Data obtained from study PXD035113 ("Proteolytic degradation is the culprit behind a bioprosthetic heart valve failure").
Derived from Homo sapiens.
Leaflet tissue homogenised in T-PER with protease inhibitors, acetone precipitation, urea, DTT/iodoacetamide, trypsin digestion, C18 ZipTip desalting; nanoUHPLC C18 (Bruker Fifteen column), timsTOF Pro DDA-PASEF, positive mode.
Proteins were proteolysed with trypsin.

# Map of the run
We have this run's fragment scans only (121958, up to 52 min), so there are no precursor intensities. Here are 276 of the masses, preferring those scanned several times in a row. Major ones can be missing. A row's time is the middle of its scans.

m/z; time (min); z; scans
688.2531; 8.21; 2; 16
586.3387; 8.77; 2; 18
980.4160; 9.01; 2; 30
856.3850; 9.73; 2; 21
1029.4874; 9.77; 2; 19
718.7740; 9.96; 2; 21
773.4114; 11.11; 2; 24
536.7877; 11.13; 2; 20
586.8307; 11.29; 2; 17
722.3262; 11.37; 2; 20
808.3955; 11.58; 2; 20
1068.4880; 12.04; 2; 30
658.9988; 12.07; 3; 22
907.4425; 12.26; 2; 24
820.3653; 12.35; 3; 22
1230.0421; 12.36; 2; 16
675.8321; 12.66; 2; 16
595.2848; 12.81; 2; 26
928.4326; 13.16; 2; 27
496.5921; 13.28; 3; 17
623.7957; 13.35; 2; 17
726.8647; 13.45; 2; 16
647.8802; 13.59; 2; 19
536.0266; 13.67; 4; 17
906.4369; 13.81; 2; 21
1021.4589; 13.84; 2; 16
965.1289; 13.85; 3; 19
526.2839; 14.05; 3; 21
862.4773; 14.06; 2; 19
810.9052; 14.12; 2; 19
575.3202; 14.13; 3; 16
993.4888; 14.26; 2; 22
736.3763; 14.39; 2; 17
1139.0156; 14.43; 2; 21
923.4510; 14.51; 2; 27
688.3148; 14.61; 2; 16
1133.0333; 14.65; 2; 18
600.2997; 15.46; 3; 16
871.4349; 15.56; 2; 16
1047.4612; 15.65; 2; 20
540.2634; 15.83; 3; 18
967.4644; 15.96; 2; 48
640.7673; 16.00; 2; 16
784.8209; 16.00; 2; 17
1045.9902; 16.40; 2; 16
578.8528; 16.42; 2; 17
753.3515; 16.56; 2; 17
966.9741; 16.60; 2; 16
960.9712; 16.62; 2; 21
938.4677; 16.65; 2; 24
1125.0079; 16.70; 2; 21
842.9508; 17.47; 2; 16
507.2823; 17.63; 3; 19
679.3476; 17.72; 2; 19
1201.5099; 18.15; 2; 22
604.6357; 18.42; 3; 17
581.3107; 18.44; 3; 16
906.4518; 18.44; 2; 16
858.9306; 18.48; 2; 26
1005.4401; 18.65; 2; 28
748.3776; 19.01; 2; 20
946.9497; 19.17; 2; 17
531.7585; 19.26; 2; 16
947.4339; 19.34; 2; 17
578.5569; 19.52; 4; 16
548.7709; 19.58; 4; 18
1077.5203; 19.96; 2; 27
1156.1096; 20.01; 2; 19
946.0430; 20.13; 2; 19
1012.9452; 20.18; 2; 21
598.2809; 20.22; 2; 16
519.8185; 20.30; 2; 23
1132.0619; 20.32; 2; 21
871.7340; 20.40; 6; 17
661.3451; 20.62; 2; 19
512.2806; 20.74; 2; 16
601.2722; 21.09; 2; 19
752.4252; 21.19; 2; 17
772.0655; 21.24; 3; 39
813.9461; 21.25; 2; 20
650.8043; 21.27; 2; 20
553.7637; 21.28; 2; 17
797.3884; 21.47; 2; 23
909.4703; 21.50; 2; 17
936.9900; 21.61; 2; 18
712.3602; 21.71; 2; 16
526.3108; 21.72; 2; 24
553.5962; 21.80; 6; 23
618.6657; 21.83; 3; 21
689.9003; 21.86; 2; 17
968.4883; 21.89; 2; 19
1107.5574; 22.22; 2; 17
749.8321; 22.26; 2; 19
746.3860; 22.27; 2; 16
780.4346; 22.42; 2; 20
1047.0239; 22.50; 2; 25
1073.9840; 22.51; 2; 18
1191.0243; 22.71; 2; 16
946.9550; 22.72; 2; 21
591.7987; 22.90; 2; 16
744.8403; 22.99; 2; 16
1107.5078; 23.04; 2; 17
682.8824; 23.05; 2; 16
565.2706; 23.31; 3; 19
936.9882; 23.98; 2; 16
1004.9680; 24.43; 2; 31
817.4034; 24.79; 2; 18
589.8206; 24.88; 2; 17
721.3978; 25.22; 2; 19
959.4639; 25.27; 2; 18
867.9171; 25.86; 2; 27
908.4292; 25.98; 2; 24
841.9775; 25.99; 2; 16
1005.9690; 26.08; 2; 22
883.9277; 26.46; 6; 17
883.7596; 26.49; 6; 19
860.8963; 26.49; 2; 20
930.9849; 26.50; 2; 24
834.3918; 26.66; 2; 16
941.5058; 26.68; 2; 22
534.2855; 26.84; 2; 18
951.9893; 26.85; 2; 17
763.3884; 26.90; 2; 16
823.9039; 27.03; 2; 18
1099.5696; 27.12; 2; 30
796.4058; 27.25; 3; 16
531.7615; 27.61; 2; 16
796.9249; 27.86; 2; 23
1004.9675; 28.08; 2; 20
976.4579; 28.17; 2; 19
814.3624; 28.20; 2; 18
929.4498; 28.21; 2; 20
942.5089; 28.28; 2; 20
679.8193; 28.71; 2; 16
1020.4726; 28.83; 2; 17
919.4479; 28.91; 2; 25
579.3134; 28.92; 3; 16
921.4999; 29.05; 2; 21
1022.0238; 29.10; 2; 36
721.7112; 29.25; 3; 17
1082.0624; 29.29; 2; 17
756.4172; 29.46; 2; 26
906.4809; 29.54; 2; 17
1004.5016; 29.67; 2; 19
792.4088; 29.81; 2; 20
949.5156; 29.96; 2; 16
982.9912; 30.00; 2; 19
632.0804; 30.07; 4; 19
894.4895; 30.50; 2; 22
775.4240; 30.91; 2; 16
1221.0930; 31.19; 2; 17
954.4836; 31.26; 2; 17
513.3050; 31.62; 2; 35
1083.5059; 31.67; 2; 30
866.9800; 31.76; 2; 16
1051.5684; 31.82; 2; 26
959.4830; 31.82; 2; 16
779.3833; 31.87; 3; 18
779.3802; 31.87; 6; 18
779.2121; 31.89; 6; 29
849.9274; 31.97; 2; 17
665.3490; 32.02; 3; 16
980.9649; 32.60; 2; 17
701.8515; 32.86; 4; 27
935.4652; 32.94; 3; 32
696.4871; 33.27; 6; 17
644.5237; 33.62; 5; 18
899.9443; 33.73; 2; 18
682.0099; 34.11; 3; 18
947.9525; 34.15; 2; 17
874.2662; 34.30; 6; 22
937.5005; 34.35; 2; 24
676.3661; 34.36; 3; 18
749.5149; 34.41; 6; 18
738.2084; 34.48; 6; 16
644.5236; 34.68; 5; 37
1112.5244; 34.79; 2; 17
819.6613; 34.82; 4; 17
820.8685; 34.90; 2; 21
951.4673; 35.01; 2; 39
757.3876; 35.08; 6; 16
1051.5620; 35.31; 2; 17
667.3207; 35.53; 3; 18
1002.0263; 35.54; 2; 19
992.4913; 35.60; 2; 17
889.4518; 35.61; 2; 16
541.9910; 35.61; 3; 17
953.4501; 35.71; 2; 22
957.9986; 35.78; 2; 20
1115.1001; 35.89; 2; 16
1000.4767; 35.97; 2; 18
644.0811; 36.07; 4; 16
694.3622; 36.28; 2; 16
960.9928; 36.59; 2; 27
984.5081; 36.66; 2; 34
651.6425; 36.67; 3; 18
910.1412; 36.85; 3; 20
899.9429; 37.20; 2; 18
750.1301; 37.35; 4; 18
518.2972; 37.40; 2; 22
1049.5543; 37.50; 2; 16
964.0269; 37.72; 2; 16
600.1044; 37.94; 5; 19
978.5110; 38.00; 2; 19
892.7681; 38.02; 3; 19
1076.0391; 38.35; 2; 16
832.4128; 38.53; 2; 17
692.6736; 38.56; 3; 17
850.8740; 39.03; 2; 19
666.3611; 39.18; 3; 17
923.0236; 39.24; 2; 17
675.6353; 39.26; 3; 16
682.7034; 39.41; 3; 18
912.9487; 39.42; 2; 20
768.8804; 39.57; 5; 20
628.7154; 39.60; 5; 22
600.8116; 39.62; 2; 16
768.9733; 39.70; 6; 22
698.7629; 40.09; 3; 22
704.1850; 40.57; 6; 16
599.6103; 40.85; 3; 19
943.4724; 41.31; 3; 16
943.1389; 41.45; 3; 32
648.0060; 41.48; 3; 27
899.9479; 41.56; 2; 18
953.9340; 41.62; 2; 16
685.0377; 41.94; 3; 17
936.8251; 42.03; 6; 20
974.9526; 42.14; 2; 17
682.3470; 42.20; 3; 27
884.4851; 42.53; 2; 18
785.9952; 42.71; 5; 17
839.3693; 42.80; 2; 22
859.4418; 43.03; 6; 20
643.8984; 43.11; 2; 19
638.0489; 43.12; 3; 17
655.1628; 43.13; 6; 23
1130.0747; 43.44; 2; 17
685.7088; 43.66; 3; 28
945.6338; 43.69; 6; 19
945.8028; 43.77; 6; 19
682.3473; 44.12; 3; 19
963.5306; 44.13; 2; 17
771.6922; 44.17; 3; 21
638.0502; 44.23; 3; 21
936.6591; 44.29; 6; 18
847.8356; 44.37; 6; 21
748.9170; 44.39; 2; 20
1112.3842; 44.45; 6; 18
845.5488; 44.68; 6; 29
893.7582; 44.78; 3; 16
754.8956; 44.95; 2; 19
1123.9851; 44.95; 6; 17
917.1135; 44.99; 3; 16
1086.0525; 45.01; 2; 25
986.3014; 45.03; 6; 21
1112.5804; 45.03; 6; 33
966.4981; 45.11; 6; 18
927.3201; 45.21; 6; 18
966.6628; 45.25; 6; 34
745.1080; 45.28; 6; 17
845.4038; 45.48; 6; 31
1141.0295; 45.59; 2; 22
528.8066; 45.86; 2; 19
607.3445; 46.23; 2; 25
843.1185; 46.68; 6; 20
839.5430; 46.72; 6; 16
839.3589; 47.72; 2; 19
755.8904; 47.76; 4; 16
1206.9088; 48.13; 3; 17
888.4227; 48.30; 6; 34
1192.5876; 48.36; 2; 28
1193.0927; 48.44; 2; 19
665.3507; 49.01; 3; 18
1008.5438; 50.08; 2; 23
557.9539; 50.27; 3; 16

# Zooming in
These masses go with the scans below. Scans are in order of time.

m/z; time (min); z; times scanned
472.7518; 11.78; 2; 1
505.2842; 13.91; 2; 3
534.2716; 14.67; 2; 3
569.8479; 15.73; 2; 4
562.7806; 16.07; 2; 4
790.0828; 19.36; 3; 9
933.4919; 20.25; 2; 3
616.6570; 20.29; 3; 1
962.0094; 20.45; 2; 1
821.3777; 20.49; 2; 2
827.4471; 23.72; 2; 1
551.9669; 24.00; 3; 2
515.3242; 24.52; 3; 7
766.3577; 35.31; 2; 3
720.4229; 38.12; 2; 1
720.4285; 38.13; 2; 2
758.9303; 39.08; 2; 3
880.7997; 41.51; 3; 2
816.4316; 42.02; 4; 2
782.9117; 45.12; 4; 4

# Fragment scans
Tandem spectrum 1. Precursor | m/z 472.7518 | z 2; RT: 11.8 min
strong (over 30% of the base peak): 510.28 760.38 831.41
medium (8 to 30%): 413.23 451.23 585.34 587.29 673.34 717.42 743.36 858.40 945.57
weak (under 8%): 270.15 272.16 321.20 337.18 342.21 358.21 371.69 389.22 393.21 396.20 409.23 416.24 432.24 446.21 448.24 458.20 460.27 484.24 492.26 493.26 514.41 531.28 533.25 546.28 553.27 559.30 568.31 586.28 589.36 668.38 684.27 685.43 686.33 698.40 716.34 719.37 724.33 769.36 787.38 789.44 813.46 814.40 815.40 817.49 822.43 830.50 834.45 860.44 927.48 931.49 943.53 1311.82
First choice: LASYPHTR (prob. 0.99)
Interpreted peaks: y3 = 413.23 | y4 = 510.28 | y5 = 673.34 | y5^2 = 337.18 | y6 = 760.38 | y7 = 831.41 | b3 = 272.16 | y3-NH3 = 396.20 | y4-H2O = 492.26 | y4-NH3 = 493.26

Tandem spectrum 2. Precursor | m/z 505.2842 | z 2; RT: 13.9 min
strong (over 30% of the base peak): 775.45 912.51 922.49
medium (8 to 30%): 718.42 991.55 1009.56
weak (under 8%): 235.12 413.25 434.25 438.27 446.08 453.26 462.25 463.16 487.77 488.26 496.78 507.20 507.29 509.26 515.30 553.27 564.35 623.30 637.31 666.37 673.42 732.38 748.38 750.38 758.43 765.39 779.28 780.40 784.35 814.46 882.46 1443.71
First choice: PHGPGLIYR (prob. 0.98)
Interpreted peaks: y4 = 564.35 | y6 = 718.42 | y7 = 775.45 | y8 = 912.51 | b2 = 235.12 | y7-NH3 = 758.43 | parent = 1009.56

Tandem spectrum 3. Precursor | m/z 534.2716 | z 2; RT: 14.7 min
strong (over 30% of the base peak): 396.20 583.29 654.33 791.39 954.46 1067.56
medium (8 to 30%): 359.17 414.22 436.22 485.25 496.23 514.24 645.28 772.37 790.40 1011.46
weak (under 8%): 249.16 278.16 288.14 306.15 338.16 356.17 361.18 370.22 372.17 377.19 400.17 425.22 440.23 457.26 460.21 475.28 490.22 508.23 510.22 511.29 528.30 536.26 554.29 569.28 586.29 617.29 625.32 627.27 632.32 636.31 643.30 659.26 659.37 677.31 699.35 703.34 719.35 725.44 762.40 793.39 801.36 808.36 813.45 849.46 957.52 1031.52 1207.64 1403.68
First choice: LYHAFSAMK (prob. 0.99)
Interpreted peaks: y2 = 278.16 | y4 = 436.22 | y5 = 583.29 | y6 = 654.33 | y7 = 791.39 | y7^2 = 396.20 | y8 = 954.46 | b3 = 414.22 | b4 = 485.25 | b5 = 632.32 | b6 = 719.35 | b7 = 790.40 | y6-H2O = 636.31 | b7-H2O = 772.37 | a2 = 249.16 | a4 = 457.26 | a7 = 762.40 | internal-AFS-H2O = 288.14 | internal-AFS = 306.15 | internal-HAF = 356.17 | internal-YHA = 372.17 | internal-AFSA = 377.19

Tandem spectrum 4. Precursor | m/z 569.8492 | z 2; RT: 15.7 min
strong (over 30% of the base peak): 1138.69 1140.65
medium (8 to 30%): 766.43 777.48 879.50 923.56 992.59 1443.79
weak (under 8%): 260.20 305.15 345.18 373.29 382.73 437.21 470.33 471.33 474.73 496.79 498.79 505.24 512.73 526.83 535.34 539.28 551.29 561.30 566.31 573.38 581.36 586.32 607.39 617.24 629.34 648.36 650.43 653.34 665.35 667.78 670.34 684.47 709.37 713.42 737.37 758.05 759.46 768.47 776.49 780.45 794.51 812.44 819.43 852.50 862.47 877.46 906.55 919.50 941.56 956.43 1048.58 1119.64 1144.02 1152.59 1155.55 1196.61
First choice: SKEQLT[Dehydrated]PLIK (prob. 0.75)
Interpreted peaks: y2 = 260.20 | y3 = 373.29 | y4 = 470.33 | y7 = 794.51 | y8 = 923.56 | b3 = 345.18 | b5 = 586.32 | b8 = 879.50 | b9 = 992.59 | b9^2 = 496.79 | y7-NH3 = 777.48 | b8-NH3 = 862.47 | parent = 1138.69

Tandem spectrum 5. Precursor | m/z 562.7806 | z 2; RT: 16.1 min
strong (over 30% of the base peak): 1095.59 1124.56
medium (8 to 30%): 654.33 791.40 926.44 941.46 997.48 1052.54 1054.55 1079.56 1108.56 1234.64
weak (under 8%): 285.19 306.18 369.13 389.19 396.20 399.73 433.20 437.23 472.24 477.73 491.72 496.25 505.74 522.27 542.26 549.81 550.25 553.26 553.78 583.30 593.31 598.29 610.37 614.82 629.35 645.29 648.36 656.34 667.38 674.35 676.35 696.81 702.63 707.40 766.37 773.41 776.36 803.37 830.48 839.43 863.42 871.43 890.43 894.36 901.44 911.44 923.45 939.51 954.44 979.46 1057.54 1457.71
Compared with scan 3, the neutral mass is about 57.02 Da heavier. The peaks in common include scan 3's y5, y6, y7, y7^2 and y8. Moved by the same mass: that scan's b4 to 542.26, b6 to 776.36.
First choice: [Carbamidomethyl]-LYHAFSAMK (prob. 0.85)
Interpreted peaks: y5 = 583.30 | y6 = 654.33 | y7 = 791.40 | y7^2 = 396.20 | y8 = 954.44 | y8^2 = 477.73 | b4 = 542.26 | b6 = 776.36 | a2 = 306.18 | parent-H2O^2 = 553.78 | parent = 1124.56

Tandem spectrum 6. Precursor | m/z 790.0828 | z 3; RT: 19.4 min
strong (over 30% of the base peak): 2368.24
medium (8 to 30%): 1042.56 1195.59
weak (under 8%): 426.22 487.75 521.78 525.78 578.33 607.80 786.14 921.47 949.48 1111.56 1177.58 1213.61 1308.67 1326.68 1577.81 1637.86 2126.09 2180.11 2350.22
First choice: [Carbamidomethyl]-GQPREPQVYTLPPSRDELTK (prob. 0.20); else GQPRE[Carbamidomethyl]PQVYTLPPSRDELTK (prob. 0.10)
The doubt is over which residue is modified.
Interpreted peaks (first sequence): y9 = 1042.56 | y9^2 = 521.78 | y10^2 = 578.33 | y18 = 2126.09 | b8 = 949.48 | b10 = 1213.61 | b11 = 1326.68 | b19^2 = 1111.56 | b10-H2O = 1195.59 | b11-H2O = 1308.67 | parent = 2368.24

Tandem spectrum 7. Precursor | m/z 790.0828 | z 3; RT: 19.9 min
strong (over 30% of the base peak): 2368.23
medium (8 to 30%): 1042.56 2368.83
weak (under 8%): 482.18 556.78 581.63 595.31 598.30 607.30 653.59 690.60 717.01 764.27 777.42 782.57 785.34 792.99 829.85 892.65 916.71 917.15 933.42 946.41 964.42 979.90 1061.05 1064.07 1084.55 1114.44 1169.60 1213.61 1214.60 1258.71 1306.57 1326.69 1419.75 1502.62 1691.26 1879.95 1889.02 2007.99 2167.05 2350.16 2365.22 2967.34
First choice: [Carbamidomethyl]-GQPREPQVYTLPPSRDELTK (prob. 0.25); else GQPRE[Carbamidomethyl]PQVYTLPPSRDELTK (prob. 0.05)
The doubt is over which residue is modified.
Interpreted peaks (first sequence): y9 = 1042.56 | y12 = 1419.75 | b9^2 = 556.78 | b10 = 1213.61 | b10^2 = 607.30 | b11 = 1326.69 | b17 = 2007.99 | b18^2 = 1061.05 | b10-H2O^2 = 598.30 | parent = 2368.23

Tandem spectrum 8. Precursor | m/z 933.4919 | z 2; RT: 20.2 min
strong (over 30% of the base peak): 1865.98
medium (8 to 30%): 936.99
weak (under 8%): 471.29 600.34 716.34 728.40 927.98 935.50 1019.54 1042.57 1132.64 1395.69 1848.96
First choice: GGSIQQYIYKQEPVQK (prob. 0.90)
Interpreted peaks: y4 = 471.29 | y5 = 600.34 | y6 = 728.40 | y8 = 1019.54 | y9 = 1132.64 | b12 = 1395.69 | b7-H2O = 716.34 | parent = 1865.98

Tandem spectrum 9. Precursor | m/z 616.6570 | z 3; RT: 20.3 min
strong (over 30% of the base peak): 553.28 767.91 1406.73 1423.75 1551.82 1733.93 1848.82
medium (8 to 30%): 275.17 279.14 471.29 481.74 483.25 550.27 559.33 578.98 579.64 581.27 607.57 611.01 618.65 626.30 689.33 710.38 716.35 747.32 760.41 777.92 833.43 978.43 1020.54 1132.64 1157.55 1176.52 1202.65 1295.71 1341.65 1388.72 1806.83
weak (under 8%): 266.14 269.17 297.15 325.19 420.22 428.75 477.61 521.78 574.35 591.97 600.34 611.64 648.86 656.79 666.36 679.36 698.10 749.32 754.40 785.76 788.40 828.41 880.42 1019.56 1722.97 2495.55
Against scan 8, the neutral mass is about 18.02 Da lighter. The peaks in common include that scan's y4, y5, y8 and y9.
First choice: GGS[Dehydrated]IQQYIYKQEPVQK (prob. 0.85)
Interpreted peaks: y2 = 275.17 | y4 = 471.29 | y5 = 600.34 | y7^2 = 428.75 | y8 = 1019.56 | y9 = 1132.64 | y10 = 1295.71 | y11 = 1423.75 | y12 = 1551.82 | y14 = 1733.93 | b4 = 297.15 | b6 = 553.28 | b12^2 = 689.33 | y6-H2O = 710.38 | y11-NH3 = 1406.73 | y12-NH3^2 = 767.91 | b4-H2O = 279.14 | internal-PVQ = 325.19 | internal-YKQ = 420.22

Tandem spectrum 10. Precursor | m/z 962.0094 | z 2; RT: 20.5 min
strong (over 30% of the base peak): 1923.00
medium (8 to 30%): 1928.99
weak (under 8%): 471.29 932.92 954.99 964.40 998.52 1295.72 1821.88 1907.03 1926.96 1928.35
First choice: [Carbamidomethyl]-GGSIQQYIYKQEPVQK (prob. 0.30)
Interpreted peaks: y4 = 471.29 | y10 = 1295.72 | parent = 1923.00

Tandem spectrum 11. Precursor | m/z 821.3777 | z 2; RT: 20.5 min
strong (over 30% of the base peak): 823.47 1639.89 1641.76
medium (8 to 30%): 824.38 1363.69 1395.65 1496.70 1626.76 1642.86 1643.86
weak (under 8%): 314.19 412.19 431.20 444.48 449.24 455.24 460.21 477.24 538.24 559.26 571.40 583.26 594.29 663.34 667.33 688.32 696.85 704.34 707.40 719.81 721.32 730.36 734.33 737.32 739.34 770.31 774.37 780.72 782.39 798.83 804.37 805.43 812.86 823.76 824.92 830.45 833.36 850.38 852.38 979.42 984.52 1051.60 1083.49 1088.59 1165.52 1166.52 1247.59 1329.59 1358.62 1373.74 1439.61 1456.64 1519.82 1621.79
First choice: GKQYWEYQFQHQ (prob. 0.90)
Interpreted peaks: y3 = 412.19 | y4 = 559.26 | y6 = 850.38 | y7 = 979.42 | y8 = 1165.52 | y8^2 = 583.26 | y10 = 1456.64 | b3 = 314.19 | b4 = 477.24 | b8 = 1083.49 | b10 = 1358.62 | y6-NH3 = 833.36 | y10-NH3 = 1439.61 | y10-H2O^2 = 719.81 | b4-NH3 = 460.21 | b6-H2O = 774.37 | b11-H2O^2 = 739.34 | parent-NH3^2 = 812.86

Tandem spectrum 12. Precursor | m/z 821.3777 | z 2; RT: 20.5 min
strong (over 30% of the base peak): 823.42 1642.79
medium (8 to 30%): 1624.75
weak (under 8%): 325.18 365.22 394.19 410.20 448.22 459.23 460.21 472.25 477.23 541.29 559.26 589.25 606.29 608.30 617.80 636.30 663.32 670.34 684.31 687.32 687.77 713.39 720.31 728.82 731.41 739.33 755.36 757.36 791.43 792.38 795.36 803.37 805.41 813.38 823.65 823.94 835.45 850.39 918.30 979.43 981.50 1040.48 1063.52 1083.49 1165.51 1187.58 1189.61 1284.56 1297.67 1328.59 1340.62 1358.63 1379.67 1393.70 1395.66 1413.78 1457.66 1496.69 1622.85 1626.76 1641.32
The same precursor as scan 11 and at about the same time. Shared peaks include scan 11's b8, b10, y4, y6, y7 and y8.
First choice: GKQYWEYQFQHQ (prob. 0.90)
Interpreted peaks: y4 = 559.26 | y5 = 687.32 | y6 = 850.39 | y7 = 979.43 | y8 = 1165.51 | y9 = 1328.59 | y10^2 = 728.82 | b5 = 663.32 | b6 = 792.38 | b8 = 1083.49 | b10 = 1358.63 | y3-H2O = 394.19 | y10-NH3^2 = 720.31 | b4-H2O = 459.23 | b4-NH3 = 460.21 | b10-H2O = 1340.62 | b11-H2O^2 = 739.33

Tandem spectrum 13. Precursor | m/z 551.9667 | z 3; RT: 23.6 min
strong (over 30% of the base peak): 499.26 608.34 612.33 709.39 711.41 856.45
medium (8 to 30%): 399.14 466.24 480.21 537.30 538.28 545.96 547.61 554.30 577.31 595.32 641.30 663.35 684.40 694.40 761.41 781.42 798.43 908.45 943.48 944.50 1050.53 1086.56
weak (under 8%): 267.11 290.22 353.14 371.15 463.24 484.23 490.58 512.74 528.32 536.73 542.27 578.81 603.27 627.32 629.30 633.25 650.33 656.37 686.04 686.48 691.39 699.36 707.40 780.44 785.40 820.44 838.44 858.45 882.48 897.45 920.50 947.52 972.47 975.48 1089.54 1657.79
First choice: KPDGTLVSFTADFKK (prob. 0.90)
Interpreted peaks: y4 = 537.30 | y5 = 608.34 | y6 = 709.39 | y7 = 856.45 | y8 = 943.48 | b6 = 612.33 | b7 = 711.41 | b8 = 798.43 | y6-H2O = 691.39 | y7-H2O = 838.44 | y8-H2O^2 = 463.24 | parent-H2O^3 = 545.96 | internal-PDGT = 371.15

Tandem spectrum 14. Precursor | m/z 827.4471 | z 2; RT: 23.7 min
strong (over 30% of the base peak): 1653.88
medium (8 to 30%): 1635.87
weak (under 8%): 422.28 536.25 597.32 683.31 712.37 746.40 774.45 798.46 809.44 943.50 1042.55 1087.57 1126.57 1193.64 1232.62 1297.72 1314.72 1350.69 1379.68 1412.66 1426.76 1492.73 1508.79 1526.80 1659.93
First choice: KPDGTLVSFTADFKK (prob. 0.90)
Interpreted peaks: y3 = 422.28 | y8 = 943.50 | y9 = 1042.55 | b12 = 1232.62 | b13 = 1379.68 | y14-NH3 = 1508.79 | parent = 1653.88

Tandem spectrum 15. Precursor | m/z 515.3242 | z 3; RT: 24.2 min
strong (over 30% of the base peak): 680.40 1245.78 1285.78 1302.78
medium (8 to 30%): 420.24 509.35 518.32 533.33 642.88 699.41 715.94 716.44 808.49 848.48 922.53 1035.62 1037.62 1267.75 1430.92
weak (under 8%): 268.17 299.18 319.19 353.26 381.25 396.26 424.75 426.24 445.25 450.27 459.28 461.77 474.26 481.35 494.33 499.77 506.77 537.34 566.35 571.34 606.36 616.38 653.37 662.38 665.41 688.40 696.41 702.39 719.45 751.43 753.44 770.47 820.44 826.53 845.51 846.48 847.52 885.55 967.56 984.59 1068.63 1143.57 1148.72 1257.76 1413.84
First choice: LKGPLLNKFLTTAK (prob. 0.99)
Interpreted peaks: y3 = 319.19 | y4 = 420.24 | y5 = 533.33 | y6 = 680.40 | y7 = 808.49 | y8 = 922.53 | y8^2 = 461.77 | y9 = 1035.62 | y9^2 = 518.32 | y10 = 1148.72 | y11 = 1245.78 | y12 = 1302.78 | y13^2 = 715.94 | b4 = 396.26 | b5 = 509.35 | y6-H2O = 662.38 | y10-NH3^2 = 566.35 | y12-NH3 = 1285.78 | y12-H2O^2 = 642.88 | y13-NH3 = 1413.84 | b7-NH3 = 719.45 | a5 = 481.35 | internal-GPL = 268.17

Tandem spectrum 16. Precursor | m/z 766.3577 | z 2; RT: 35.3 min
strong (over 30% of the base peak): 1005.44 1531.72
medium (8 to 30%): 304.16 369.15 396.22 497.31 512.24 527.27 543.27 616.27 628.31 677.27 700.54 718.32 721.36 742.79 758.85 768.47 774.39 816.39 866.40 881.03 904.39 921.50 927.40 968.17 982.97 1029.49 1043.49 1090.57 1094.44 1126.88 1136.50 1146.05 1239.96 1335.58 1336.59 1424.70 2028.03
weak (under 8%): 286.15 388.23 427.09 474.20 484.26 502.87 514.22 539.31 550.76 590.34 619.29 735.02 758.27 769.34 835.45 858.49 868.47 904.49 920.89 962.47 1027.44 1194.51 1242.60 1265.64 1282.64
First choice: PVAQMTEDAVDAER (prob. 0.80)
Interpreted peaks: y2 = 304.16 | y8 = 904.39 | y9 = 1005.44 | y10 = 1136.50 | y12 = 1335.58 | b4 = 396.22 | b5 = 527.27 | b6 = 628.31 | y2-H2O = 286.15 | y12 13C = 1336.59

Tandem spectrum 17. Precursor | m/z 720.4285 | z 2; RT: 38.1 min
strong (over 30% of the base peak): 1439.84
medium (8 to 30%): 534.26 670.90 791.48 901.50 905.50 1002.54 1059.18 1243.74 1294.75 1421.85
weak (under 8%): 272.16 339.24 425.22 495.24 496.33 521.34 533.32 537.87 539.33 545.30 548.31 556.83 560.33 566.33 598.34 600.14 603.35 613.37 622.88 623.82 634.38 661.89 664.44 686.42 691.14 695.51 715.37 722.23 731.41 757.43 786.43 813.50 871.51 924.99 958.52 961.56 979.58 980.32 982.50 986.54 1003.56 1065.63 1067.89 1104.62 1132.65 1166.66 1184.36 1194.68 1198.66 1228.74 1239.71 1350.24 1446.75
First choice: VPLKTGLQEVEVK (prob. 0.99)
Interpreted peaks: y5 = 603.35 | y6 = 731.41 | y8 = 901.50 | y9 = 1002.54 | y11 = 1243.74 | y12^2 = 670.90 | b10 = 1065.63 | b10^2 = 533.32 | b11 = 1194.68 | y10-H2O^2 = 556.83 | y11-H2O^2 = 613.37 | y12-H2O^2 = 661.89 | b5-H2O = 521.34 | internal-TGL = 272.16 | internal-PLK = 339.24

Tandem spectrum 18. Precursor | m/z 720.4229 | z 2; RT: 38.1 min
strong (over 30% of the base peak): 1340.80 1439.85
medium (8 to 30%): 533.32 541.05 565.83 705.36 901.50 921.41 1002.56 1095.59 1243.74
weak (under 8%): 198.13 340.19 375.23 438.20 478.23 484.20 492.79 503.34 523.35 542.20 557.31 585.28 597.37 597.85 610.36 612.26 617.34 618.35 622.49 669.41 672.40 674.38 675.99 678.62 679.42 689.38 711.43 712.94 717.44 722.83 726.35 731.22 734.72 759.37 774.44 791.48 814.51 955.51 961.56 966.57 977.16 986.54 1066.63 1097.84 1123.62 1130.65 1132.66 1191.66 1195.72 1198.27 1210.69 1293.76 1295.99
Same precursor as scan 17 and at about the same time. Recurring here: that scan's b10^2, y8, y9 and y11.
First choice: VPLKTGLQEVEVK (prob. 0.90)
Interpreted peaks: y3 = 375.23 | y8 = 901.50 | y9 = 1002.56 | y10 = 1130.65 | y10^2 = 565.83 | y11 = 1243.74 | y12 = 1340.80 | b9 = 966.57 | b10^2 = 533.32 | b11^2 = 597.85 | b12 = 1293.76 | y10-NH3^2 = 557.31 | parent-H2O^2 = 711.43

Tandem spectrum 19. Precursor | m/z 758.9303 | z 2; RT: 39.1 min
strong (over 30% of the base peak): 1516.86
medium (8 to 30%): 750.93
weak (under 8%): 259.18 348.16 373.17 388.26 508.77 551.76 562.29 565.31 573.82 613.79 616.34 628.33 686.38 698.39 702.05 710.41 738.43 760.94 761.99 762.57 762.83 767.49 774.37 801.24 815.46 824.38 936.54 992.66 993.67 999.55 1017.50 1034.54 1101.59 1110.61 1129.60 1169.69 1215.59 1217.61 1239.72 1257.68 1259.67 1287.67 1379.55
First choice: PYSVVRGEQIQLK (prob. 0.60)
Interpreted peaks: y3 = 388.26 | y7 = 815.46 | y10 = 1169.69 | y12^2 = 710.41 | b3 = 348.16 | b9^2 = 508.77 | b10 = 1129.60 | b10^2 = 565.31 | b11 = 1257.68 | y11-NH3 = 1239.72 | parent = 1516.86

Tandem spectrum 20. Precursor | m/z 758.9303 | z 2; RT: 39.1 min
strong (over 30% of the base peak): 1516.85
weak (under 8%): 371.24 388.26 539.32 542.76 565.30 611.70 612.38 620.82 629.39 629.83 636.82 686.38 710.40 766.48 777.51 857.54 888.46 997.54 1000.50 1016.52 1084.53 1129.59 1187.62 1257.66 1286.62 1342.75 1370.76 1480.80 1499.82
First choice: PYSVVRGEQIQLK (prob. 0.99)
Interpreted peaks: y3 = 388.26 | y5 = 629.39 | y12^2 = 710.40 | b8 = 888.46 | b9 = 1016.52 | b10 = 1129.59 | b10^2 = 565.30 | b11 = 1257.66 | b12 = 1370.76 | y5-NH3 = 612.38 | b11-NH3^2 = 620.82 | a12 = 1342.75 | parent = 1516.85

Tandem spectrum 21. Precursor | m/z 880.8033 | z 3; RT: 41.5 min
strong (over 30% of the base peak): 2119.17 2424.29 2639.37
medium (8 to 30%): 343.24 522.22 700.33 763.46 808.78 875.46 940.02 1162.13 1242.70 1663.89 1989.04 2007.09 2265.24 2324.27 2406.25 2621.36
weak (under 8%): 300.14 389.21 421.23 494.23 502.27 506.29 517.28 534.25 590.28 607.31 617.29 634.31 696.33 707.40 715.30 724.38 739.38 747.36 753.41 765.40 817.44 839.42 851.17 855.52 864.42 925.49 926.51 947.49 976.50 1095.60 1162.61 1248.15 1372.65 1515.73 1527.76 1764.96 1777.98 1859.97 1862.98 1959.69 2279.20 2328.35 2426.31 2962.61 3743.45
First choice: TDTGFLQTLGHNLFGIYQKYPVK (prob. 0.90)
Interpreted peaks: y3 = 343.24 | y4 = 506.29 | y10 = 1242.70 | y14 = 1663.89 | y18 = 2119.17 | y20^2 = 1162.13 | y21 = 2424.29 | y21^3 = 808.78 | b5 = 522.22 | b8 = 864.42 | y17-NH3 = 1989.04 | y21-H2O = 2406.25 | b6-H2O = 617.29 | b12-H2O^2 = 634.31 | b14-H2O = 1527.76 | a5 = 494.23 | internal-QKYP = 517.28

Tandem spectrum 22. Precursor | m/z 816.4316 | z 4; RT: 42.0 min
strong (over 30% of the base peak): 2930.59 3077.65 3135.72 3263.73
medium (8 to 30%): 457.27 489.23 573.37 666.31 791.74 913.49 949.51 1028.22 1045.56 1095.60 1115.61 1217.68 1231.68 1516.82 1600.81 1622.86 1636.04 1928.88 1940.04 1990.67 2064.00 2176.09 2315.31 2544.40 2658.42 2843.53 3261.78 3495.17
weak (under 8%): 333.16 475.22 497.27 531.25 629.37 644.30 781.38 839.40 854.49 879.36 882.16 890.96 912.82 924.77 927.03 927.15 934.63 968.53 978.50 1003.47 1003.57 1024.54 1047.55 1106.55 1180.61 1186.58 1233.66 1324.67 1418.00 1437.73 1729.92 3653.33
First choice: unassigned

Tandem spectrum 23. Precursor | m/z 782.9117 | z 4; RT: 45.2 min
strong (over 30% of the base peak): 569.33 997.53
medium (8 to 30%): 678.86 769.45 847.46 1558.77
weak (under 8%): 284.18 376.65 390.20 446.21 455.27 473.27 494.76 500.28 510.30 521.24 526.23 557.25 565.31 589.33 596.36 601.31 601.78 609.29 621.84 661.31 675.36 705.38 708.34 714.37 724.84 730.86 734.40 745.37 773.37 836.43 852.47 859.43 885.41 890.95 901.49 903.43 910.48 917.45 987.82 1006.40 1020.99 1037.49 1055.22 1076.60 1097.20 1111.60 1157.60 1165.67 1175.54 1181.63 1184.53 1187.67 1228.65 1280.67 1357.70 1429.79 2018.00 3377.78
First choice: AVLTIDEKGTEAAGAMFLEAIPMSIPPEVK (prob. 0.90)
Interpreted peaks: y5 = 569.33 | y7 = 769.45 | y9 = 997.53 | b11 = 1157.60 | b12 = 1228.65 | b14^2 = 678.86 | b15^2 = 714.37 | b16 = 1558.77 | b25^2 = 1280.67 | b8-H2O = 852.47 | b9-NH3 = 910.48 | b15-H2O^2 = 705.38 | internal-FLE = 390.20 | internal-MFLE = 521.24

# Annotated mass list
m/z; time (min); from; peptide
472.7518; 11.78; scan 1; LASYPHTR
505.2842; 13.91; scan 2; PHGPGLIYR
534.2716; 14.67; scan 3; LYHAFSAMK
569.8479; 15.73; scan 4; SKEQLT[Dehydrated]PLIK (uncertain)
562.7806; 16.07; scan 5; [Carbamidomethyl]-LYHAFSAMK
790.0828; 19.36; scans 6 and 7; [Carbamidomethyl]-GQPREPQVYTLPPSRDELTK (only a guess)
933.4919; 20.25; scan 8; GGSIQQYIYKQEPVQK
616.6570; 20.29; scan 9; GGS[Dehydrated]IQQYIYKQEPVQK
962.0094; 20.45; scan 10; [Carbamidomethyl]-GGSIQQYIYKQEPVQK (only a guess)
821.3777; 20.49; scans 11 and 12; GKQYWEYQFQHQ
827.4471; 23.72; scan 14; KPDGTLVSFTADFKK
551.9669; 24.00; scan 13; KPDGTLVSFTADFKK
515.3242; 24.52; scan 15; LKGPLLNKFLTTAK
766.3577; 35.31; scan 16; PVAQMTEDAVDAER (uncertain)
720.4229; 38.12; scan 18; VPLKTGLQEVEVK
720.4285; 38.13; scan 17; VPLKTGLQEVEVK
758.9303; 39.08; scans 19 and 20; PYSVVRGEQIQLK
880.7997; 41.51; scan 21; TDTGFLQTLGHNLFGIYQKYPVK
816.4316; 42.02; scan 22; unlabelled
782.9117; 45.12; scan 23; AVLTIDEKGTEAAGAMFLEAIPMSIPPEVK